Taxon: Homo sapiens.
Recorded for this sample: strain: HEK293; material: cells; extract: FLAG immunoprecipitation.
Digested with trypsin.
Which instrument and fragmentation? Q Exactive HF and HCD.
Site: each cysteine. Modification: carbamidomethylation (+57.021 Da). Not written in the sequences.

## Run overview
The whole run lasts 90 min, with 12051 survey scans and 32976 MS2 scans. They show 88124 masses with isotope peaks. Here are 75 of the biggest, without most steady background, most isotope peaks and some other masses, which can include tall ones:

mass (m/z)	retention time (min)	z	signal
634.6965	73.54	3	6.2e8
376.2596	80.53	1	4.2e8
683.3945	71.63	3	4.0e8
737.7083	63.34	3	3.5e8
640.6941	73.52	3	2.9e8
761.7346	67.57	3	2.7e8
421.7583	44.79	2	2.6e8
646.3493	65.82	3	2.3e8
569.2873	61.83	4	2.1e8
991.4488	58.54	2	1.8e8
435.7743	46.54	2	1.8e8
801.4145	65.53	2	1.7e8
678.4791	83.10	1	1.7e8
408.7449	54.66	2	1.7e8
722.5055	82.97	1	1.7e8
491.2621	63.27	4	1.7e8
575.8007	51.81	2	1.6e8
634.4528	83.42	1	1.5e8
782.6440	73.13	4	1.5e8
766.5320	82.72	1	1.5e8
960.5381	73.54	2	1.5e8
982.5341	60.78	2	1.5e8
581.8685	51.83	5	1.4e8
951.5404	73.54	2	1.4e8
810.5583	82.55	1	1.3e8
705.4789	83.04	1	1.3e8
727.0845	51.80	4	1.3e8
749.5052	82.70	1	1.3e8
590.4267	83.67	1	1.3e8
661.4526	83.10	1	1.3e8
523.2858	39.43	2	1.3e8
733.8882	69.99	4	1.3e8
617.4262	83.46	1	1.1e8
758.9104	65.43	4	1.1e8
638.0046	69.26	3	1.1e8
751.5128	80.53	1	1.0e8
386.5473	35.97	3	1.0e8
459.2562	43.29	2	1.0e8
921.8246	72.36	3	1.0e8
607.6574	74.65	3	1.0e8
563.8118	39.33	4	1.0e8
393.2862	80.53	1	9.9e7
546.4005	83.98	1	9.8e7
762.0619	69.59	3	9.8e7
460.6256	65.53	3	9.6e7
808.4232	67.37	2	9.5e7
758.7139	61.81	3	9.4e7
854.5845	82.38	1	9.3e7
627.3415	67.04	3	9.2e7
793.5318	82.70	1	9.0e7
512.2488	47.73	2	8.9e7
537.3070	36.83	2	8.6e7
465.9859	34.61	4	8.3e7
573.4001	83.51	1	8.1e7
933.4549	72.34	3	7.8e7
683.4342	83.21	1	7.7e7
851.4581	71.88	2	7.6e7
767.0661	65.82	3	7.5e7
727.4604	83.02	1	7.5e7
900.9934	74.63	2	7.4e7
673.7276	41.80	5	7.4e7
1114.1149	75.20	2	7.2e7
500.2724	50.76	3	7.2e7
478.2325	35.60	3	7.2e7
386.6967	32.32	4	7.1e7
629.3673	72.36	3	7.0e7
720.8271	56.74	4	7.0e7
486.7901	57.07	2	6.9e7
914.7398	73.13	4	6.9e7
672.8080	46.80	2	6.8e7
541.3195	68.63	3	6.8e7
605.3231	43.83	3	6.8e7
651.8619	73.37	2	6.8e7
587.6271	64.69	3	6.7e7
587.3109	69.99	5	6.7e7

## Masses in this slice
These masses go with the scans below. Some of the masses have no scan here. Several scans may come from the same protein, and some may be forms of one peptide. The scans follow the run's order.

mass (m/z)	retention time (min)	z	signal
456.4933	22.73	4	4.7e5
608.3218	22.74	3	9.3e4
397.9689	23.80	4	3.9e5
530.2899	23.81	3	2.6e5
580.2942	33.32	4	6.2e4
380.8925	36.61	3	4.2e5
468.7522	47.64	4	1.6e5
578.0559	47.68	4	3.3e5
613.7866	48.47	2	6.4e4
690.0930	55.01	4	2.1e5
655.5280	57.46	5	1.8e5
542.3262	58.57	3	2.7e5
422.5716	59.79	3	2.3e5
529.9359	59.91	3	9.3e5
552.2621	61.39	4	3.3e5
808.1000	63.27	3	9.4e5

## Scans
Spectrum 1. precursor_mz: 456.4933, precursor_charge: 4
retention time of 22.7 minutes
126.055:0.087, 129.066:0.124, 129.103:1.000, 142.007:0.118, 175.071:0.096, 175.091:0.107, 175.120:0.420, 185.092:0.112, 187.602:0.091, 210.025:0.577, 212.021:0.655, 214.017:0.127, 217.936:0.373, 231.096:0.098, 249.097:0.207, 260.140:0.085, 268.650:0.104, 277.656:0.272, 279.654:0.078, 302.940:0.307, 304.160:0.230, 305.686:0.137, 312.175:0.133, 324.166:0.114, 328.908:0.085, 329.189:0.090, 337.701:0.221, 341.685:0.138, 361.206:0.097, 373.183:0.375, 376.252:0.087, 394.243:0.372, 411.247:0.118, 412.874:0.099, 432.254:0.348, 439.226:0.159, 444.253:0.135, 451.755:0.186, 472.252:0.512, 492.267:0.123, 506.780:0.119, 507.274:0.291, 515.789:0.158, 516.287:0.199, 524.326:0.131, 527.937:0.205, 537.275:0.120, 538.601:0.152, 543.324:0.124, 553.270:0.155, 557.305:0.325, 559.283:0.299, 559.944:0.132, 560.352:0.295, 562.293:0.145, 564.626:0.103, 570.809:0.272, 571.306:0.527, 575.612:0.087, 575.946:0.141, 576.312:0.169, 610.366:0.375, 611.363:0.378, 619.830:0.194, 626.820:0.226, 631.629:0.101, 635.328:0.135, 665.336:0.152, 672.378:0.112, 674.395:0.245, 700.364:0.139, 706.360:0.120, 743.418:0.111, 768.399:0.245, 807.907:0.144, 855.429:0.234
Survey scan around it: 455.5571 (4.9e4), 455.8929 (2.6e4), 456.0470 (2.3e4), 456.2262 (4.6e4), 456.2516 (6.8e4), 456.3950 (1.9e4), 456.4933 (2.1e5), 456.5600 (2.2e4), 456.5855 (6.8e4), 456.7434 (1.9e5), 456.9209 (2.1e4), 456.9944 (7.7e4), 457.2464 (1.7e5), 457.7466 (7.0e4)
What each peak is:
175.120 → y1
304.160 → y2
432.254 → y3
560.352 → y4
674.395 → y5
337.701 → y5++
394.243 → y6++
451.755 → y7++
515.789 → y8++
527.937 → y13+++
855.429 → y14++
537.275 → b5
665.336 → b6
507.274 → b13+++
543.324 → y4-NH3
329.189 → y5-NH3++
506.780 → y8-H2O++
570.809 → y9-H2O++
571.306 → y9-NH3++
635.328 → y10-NH3++
260.140 → b5-H2O++
324.166 → b6-H2O++
516.287 → y8++ isotope
Match: LQHGTQQQDLNKKER (99%)

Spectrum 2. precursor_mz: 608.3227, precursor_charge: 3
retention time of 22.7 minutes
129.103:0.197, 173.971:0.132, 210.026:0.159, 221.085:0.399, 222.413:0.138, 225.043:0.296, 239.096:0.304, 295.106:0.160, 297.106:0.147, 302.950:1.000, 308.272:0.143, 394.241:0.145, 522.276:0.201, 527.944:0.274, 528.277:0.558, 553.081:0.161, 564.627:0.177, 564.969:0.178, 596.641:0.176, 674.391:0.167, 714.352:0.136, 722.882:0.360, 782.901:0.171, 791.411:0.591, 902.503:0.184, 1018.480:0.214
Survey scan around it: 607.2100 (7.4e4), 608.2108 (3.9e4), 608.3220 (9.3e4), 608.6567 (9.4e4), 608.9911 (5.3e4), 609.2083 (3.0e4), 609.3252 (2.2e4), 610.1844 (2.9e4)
The same neutral mass as scan 1, in a different charge state and at about the same time. Shared peaks include scan 1's y5, y6++ and y13+++.
What each peak is:
674.391 → y5
394.241 → y6++
902.503 → y7
722.882 → y12++
791.411 → y13++
527.944 → y13+++
714.352 → y12-NH3++
782.901 → y13-NH3++
1018.480 → b9-H2O
Match: LQHGTQQQDLNKKER (90%)

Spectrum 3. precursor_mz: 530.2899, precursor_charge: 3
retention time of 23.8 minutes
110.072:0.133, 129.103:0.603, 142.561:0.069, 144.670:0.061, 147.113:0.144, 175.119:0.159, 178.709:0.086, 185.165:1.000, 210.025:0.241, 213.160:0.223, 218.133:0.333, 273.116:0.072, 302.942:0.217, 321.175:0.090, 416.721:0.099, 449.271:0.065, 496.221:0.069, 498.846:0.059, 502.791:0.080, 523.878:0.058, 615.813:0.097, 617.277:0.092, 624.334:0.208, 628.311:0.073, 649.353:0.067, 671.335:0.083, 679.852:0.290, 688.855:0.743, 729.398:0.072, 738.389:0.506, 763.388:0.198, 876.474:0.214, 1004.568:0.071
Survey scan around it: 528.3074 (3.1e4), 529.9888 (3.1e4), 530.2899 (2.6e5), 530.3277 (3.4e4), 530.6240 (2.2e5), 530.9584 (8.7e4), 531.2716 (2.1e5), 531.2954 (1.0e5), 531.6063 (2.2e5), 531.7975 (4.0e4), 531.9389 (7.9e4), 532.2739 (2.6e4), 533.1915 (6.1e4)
What each peak is:
147.113 → y1
321.175 → y3
449.271 → y4
649.353 → y6
763.388 → y7
876.474 → y8
1004.568 → y9
502.791 → y9++
624.334 → y11++
688.855 → y12++
738.389 → y13++
213.160 → b2
129.103 → y1-H2O
615.813 → y11-NH3++
679.852 → y12-H2O++
185.165 → a2
Match: IVENEKINAEKSSK (99%)

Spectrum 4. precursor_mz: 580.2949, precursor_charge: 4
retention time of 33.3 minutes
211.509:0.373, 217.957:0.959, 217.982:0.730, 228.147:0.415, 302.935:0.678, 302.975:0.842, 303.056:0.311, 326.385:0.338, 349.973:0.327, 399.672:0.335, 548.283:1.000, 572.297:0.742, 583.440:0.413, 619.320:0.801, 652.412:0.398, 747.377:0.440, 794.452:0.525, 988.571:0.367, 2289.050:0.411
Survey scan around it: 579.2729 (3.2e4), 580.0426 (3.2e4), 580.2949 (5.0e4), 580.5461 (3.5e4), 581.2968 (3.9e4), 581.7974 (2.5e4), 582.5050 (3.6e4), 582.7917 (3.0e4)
What each peak is:
548.283 → y5
619.320 → y6
747.377 → y7
228.147 → b2
Match: ARPPSGSSKATDLGGTSQAGTSQR isolated at M+1 (60%)

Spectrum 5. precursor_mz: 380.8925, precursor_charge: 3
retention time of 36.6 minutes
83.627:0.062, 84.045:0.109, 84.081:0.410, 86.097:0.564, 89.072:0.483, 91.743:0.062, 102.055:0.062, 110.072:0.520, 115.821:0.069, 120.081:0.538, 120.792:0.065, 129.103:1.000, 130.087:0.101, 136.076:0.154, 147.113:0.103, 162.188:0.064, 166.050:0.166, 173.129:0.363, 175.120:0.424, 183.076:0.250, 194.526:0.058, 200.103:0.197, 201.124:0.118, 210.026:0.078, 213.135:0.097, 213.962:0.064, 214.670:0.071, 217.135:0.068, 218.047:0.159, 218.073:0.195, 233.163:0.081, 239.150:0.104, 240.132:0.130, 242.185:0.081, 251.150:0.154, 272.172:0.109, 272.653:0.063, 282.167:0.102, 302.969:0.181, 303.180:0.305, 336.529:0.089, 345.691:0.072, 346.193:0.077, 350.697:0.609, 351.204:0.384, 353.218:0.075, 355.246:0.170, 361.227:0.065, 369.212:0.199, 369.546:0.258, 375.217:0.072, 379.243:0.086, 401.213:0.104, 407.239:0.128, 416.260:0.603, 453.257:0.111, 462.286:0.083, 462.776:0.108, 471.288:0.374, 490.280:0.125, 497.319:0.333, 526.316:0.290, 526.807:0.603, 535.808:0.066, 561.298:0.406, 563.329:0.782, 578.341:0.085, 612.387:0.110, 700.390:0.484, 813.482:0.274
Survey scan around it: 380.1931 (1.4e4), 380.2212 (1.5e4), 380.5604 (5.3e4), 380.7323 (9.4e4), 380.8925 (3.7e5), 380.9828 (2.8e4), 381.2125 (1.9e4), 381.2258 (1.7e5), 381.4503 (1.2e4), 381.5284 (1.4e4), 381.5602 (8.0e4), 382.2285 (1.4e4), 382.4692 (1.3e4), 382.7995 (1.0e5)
What each peak is:
175.120 → y1
303.180 → y2
416.260 → y3
563.329 → y4
282.167 → y4++
700.390 → y5
350.697 → y5++
813.482 → y6
407.239 → y6++
471.288 → y7++
200.103 → b2
578.341 → b5
462.776 → y7-NH3++
526.807 → y8-NH3++
183.076 → b2-NH3
375.217 → prec-NH3+++
242.185 → int KL
251.150 → int LH
379.243 → int KLH
526.316 → int KLHF
84.045 → imm(Q-NH3)
84.081 → imm(K-NH3)
86.097 → imm(L/I)
110.072 → imm(H)
120.081 → imm(F)
Match: AQKLHFLQR (99%)

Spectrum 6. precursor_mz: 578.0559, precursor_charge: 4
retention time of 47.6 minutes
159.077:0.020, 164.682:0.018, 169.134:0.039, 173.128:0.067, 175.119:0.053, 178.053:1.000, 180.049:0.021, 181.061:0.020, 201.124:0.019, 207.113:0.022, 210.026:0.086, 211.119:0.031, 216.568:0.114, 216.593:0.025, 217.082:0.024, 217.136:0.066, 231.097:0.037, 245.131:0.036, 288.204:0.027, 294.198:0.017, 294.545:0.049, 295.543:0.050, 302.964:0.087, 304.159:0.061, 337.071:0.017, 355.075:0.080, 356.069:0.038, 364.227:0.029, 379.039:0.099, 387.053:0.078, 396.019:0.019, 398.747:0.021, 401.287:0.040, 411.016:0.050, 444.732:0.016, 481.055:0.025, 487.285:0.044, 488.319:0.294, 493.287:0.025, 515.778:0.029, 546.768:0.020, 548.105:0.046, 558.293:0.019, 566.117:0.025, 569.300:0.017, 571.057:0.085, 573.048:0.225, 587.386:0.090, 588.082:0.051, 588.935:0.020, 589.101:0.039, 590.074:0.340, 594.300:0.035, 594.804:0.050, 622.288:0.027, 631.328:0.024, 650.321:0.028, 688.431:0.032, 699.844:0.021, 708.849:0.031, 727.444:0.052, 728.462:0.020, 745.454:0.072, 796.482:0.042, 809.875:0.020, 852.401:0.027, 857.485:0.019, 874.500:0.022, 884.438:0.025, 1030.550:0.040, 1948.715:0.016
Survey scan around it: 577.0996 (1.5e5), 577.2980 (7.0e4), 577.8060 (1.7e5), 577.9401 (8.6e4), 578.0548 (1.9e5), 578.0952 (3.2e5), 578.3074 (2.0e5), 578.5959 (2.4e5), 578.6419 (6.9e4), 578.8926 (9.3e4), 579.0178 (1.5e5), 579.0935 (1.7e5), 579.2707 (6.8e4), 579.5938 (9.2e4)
What each peak is:
175.119 → y1
288.204 → y2
401.287 → y3
488.319 → y4
587.386 → y5
294.198 → y5++
688.431 → y6
745.454 → y7
874.500 → y8
1030.550 → b10
515.778 → b10++
727.444 → y7-H2O
364.227 → y7-H2O++
708.849 → b14-H2O++
852.401 → b17-H2O++
Match: KSVSDKQSAVTESSEGTVSLLR isolated at M+1 (90%)

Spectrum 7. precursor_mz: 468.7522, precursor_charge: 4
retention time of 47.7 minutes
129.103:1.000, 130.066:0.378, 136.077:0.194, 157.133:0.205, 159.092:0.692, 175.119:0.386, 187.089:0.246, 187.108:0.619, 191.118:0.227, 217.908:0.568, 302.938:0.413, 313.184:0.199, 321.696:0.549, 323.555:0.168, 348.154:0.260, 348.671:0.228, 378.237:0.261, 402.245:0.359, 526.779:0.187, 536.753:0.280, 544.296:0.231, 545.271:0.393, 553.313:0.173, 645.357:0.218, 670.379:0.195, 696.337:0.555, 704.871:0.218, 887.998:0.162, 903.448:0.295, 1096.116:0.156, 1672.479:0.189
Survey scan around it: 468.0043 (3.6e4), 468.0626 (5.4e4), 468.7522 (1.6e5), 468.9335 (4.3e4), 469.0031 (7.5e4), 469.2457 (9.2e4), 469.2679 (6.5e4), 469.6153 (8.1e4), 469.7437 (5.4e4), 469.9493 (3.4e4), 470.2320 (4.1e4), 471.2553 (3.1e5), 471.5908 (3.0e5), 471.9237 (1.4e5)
What each peak is:
175.119 → y1
402.245 → y3
645.357 → y5
903.448 → y7
545.271 → y8++
670.379 → b5
536.753 → y8-NH3++
159.092 → imm(W)
Match: KRQAWLWEEDKNLR (90%)

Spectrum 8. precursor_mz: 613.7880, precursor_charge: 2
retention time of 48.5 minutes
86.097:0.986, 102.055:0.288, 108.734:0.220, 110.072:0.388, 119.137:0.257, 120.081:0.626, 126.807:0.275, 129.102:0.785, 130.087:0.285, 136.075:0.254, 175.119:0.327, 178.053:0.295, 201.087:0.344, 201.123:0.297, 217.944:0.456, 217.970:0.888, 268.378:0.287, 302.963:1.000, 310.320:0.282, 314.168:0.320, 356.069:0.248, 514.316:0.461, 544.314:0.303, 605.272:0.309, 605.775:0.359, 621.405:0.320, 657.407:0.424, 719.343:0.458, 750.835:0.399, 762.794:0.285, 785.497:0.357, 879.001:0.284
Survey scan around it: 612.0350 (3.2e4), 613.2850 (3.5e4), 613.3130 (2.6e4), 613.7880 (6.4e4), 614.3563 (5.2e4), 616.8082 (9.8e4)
What each peak is: no ion series assigned
Match: no confident match

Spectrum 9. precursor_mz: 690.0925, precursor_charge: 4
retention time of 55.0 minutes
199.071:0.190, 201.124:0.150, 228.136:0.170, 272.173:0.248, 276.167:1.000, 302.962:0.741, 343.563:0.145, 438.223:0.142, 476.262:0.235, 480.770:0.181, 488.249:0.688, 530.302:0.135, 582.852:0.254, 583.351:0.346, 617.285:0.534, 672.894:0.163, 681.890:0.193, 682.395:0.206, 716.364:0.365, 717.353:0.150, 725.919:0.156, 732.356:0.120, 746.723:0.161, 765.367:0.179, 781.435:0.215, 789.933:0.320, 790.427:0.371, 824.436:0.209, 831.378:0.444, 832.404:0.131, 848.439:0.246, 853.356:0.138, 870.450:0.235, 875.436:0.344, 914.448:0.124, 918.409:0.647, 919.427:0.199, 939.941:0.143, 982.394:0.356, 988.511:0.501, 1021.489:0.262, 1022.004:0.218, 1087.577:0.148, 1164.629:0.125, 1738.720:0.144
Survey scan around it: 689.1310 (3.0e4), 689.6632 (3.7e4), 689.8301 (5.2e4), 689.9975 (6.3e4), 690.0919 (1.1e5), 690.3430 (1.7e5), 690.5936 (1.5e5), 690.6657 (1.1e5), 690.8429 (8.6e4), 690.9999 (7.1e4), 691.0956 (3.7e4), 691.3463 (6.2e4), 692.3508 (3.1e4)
What each peak is:
276.167 → y2
488.249 → y4
617.285 → y5
716.364 → y6
831.378 → y7
918.409 → y8
582.852 → b11++
681.890 → b13++
789.933 → b15++
1021.489 → b19++
672.894 → b13-H2O++
781.435 → b15-NH3++
583.351 → b11++ isotope
682.395 → b13++ isotope
Match: KLGPGRPLPTFPTSECTSDVEPDTR (90%)

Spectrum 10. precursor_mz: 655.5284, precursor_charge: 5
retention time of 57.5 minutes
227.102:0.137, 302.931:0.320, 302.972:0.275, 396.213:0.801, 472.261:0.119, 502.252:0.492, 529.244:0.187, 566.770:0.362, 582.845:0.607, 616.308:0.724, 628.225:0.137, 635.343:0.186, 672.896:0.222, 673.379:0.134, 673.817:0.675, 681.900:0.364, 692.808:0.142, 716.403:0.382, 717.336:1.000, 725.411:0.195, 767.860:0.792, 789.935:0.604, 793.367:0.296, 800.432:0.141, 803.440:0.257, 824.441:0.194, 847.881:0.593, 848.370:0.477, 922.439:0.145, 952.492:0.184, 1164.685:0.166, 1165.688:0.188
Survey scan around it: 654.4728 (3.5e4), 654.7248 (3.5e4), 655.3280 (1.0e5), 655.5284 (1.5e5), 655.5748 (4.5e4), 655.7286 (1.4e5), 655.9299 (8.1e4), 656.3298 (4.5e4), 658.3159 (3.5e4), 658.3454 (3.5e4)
What each peak is:
396.213 → y6++
502.252 → y8++
566.770 → y9++
616.308 → y10++
673.817 → y11++
717.336 → y12++
767.860 → y13++
847.881 → y14++
1164.685 → b11
582.845 → b11++
681.900 → b13++
725.411 → b14++
789.935 → b15++
672.896 → b13-H2O++
673.379 → b13-NH3++
716.403 → b14-H2O++
227.102 → int EP
1165.688 → b11 isotope
Match: KLGPGRPLPTFPTSECTSDVEPDTREMVR isolated at M+1 (90%)

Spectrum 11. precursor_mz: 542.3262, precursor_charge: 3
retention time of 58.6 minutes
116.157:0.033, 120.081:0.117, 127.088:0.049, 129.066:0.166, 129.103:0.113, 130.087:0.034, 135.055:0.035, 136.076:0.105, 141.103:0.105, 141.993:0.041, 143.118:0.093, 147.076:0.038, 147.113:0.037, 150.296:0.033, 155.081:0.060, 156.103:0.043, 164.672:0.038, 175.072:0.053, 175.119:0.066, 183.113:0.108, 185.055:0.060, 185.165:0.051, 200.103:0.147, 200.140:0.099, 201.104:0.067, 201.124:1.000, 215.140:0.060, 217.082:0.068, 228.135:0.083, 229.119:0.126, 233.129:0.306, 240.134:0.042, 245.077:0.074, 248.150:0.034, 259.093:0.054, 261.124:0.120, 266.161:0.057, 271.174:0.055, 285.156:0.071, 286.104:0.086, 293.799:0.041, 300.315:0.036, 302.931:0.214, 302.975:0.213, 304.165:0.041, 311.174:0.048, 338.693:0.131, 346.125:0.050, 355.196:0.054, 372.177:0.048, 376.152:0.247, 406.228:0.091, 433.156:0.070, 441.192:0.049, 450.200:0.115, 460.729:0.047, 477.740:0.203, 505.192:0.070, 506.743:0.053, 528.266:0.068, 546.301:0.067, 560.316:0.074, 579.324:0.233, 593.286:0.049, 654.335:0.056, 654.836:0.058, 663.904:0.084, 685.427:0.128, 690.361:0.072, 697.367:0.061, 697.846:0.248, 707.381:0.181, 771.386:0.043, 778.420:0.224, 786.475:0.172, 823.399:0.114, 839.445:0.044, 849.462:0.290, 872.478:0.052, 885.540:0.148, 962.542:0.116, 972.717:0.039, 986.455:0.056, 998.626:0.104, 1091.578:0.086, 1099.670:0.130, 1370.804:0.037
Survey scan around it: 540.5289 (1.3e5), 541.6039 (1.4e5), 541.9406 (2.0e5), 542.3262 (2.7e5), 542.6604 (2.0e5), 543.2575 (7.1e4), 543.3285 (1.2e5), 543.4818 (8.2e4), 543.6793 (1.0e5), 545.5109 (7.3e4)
What each peak is:
147.113 → y1
685.427 → y6
786.475 → y7
885.540 → y8
998.626 → y9
1099.670 → y10
663.904 → y12++
129.066 → b2
200.103 → b3
129.103 → y1-H2O
130.087 → y1-NH3
Match: GAAVNLTLVTPEKAIK (90%)

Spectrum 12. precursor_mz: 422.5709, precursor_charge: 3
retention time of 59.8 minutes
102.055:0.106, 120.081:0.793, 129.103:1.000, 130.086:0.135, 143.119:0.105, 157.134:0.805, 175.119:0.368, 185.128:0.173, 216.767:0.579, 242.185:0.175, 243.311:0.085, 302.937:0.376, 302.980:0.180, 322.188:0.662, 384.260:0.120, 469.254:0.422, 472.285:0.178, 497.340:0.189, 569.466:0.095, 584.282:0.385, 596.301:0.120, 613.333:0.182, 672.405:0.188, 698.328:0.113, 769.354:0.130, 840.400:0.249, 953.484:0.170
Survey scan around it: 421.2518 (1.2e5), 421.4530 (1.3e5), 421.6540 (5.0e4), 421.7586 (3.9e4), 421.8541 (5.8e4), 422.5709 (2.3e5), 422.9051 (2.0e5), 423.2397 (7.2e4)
What each peak is:
175.119 → y1
322.188 → y2
469.254 → y3
584.282 → y4
698.328 → y5
769.354 → y6
840.400 → y7
953.484 → y8
185.128 → b2
497.340 → b5
157.134 → a2
242.185 → int IK
384.260 → int KLAA
120.081 → imm(F)
Match: AIKLAANDFFR (99%)

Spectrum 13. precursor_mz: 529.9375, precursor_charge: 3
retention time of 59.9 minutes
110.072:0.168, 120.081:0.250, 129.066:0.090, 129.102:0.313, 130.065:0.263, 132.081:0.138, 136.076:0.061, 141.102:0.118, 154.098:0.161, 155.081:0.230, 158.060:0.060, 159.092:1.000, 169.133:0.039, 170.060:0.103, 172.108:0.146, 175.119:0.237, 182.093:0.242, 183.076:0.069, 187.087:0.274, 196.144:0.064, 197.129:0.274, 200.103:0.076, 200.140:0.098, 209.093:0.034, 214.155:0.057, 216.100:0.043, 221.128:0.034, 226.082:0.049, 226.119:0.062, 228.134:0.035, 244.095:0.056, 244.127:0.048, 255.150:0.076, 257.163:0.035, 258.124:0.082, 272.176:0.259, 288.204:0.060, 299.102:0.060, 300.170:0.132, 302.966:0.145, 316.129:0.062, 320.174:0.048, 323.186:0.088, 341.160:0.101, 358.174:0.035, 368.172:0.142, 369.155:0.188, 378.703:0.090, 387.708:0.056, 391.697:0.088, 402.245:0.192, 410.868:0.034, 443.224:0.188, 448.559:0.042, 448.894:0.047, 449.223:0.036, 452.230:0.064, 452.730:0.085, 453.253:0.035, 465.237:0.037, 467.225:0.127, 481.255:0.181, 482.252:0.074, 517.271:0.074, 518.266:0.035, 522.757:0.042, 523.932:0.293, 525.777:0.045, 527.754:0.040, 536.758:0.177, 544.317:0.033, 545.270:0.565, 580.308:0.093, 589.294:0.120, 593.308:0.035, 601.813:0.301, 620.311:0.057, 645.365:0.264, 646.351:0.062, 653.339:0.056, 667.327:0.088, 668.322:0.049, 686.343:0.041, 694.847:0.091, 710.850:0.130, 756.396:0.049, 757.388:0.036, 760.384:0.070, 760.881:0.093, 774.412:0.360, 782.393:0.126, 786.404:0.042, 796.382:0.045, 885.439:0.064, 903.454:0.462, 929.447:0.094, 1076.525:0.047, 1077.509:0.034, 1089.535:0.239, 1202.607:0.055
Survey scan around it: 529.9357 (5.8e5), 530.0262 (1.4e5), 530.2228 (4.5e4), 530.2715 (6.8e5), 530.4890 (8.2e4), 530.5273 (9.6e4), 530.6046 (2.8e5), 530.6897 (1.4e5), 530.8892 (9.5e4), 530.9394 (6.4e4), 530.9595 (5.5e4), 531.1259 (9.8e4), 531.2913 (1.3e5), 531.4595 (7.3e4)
Against scan 7, this peptide measures about 284.19 Da lighter. Recurring here: scan 7's y1, y3, y5, y7 and y8++.
What each peak is:
175.119 → y1
288.204 → y2
402.245 → y3
645.365 → y5
323.186 → y5++
774.412 → y6
387.708 → y6++
903.454 → y7
452.230 → y7++
1089.535 → y8
545.270 → y8++
1202.607 → y9
601.813 → y9++
694.847 → y10++
200.103 → b2
257.163 → y4-NH3++
756.396 → y6-H2O
757.388 → y6-NH3
378.703 → y6-H2O++
885.439 → y7-H2O
443.224 → y7-H2O++
536.758 → y8-NH3++
593.308 → y9-NH3++
686.343 → y10-NH3++
182.093 → b2-H2O
183.076 → b2-NH3
368.172 → b3-H2O
369.155 → b3-NH3
481.255 → b4-H2O
667.327 → b5-H2O
668.322 → b5-NH3
796.382 → b6-H2O
172.108 → a2
523.932 → prec-H2O+++
200.140 → int NL-CO
228.134 → int NL
244.127 → int DK
258.124 → int AW
272.176 → int WL-CO
300.170 → int WL
316.129 → int WE
358.174 → int DKN
159.092 → imm(W)
Match: QAWLWEEDKNLR (99%)

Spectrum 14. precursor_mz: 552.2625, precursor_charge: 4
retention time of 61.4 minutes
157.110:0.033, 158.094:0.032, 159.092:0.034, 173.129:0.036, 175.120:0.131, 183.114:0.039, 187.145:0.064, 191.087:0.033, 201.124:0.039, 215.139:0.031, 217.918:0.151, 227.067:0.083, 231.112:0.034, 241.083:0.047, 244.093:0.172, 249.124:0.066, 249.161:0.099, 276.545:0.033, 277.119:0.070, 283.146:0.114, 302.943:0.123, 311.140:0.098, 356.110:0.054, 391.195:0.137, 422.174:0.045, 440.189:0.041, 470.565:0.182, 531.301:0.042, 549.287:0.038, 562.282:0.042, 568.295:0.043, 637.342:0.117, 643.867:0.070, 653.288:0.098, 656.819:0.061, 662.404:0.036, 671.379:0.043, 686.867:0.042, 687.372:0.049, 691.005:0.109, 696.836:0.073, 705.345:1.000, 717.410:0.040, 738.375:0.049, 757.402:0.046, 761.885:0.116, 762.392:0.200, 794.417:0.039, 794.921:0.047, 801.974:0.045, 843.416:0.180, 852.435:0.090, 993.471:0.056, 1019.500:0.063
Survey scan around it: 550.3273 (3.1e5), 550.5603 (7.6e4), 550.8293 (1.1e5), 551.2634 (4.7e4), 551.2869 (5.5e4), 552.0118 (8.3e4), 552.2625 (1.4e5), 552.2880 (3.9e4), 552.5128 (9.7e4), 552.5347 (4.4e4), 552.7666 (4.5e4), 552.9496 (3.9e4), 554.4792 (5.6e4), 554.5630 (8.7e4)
What each peak is:
175.120 → y1
391.195 → y3
653.288 → y5
993.471 → y8
656.819 → y10++
705.345 → y11++
470.565 → y11+++
761.885 → y12++
843.416 → y13++
244.093 → b2
157.110 → y1-H2O
158.094 → y1-NH3
440.189 → y7-NH3++
696.836 → y11-NH3++
227.067 → b2-NH3
356.110 → b3-NH3
249.124 → int EF-CO
277.119 → int EF
283.146 → int FY-CO
311.140 → int FY
757.402 → int PYRPKD
762.392 → y12++ isotope
Match: DQEFYIPYRPKDFDSER isolated at M+1 (99%)

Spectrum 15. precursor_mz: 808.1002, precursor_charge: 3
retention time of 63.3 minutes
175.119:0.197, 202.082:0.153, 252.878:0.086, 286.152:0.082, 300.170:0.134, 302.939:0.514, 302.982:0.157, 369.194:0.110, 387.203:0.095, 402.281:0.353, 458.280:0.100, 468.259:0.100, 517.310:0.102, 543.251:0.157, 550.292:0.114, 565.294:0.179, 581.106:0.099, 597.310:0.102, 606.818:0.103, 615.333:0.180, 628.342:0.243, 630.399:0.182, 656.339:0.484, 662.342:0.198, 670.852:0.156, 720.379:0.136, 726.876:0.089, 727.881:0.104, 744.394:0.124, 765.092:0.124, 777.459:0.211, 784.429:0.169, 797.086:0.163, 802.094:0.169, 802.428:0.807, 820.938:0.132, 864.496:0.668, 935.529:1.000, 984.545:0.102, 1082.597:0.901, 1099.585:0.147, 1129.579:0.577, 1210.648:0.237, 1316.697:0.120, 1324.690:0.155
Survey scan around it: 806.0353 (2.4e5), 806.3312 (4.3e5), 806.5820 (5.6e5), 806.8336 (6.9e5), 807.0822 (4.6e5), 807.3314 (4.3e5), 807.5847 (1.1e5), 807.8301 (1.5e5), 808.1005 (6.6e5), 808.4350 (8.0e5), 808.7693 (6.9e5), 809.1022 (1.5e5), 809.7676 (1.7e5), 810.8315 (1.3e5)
What each peak is:
175.119 → y1
402.281 → y3
517.310 → y4
630.399 → y5
777.459 → y6
864.496 → y7
935.529 → y8
1082.597 → y9
1210.648 → y10
1324.690 → y11
286.152 → b2
543.251 → b4
656.339 → b5
784.429 → b6
984.545 → b8
606.818 → b10++
670.852 → b11++
744.394 → b12++
597.310 → y10-NH3++
662.342 → b11-NH3++
387.203 → a3
628.342 → a5
802.094 → prec-H2O+++
802.428 → prec-NH3+++
Match: EREQIKSLNNQFASFIDKVR (99%)

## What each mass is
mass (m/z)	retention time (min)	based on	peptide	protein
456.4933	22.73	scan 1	LQHGTQQQDLNKKER	TERF1
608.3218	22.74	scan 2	LQHGTQQQDLNKKER	TERF1
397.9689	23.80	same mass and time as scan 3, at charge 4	IVENEKINAEKSSK	DPY30
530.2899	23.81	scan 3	IVENEKINAEKSSK	DPY30
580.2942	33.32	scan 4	ARPPSGSSKATDLGGTSQAGTSQR isolated at M+1 (uncertain)	ZC3HAV1, if the peptide is right
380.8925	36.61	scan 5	AQKLHFLQR	DDX54
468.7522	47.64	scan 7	KRQAWLWEEDKNLR	TERF1
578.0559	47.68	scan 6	KSVSDKQSAVTESSEGTVSLLR isolated at M+1	TERF1
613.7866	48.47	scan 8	unknown	-
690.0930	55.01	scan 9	KLGPGRPLPTFPTSECTSDVEPDTR	DDX54
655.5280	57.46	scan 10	KLGPGRPLPTFPTSECTSDVEPDTREMVR isolated at M+1	DDX54
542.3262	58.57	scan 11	GAAVNLTLVTPEKAIK	SLC25A22 (or a close relative)
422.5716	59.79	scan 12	AIKLAANDFFR	SLC25A22 (or a close relative)
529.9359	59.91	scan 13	QAWLWEEDKNLR	TERF1
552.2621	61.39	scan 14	DQEFYIPYRPKDFDSER isolated at M+1	DDX54
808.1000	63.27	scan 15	EREQIKSLNNQFASFIDKVR	KRT1 (or a close relative), a contaminant

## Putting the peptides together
- Scans 1, 2, 6, 7 and 13: 4 peptides of Telomeric repeat-binding factor 1 (TERF1, P54274). These scans cover residues 295-316, 326-340 and 379-392 of its 439 residues.
- Scans 5, 9, 10 and 14: 4 peptides of ATP-dependent RNA helicase DDX54 (DDX54, Q8TDD1). These scans cover residues 58-86, 677-693 and 836-844 of its 881 residues.
- Scans 11 and 12: 2 peptides of Mitochondrial glutamate carrier 1 (SLC25A22, Q9H936). These scans cover residues 68-91 of its 323 residues. Each could also come from a close relative.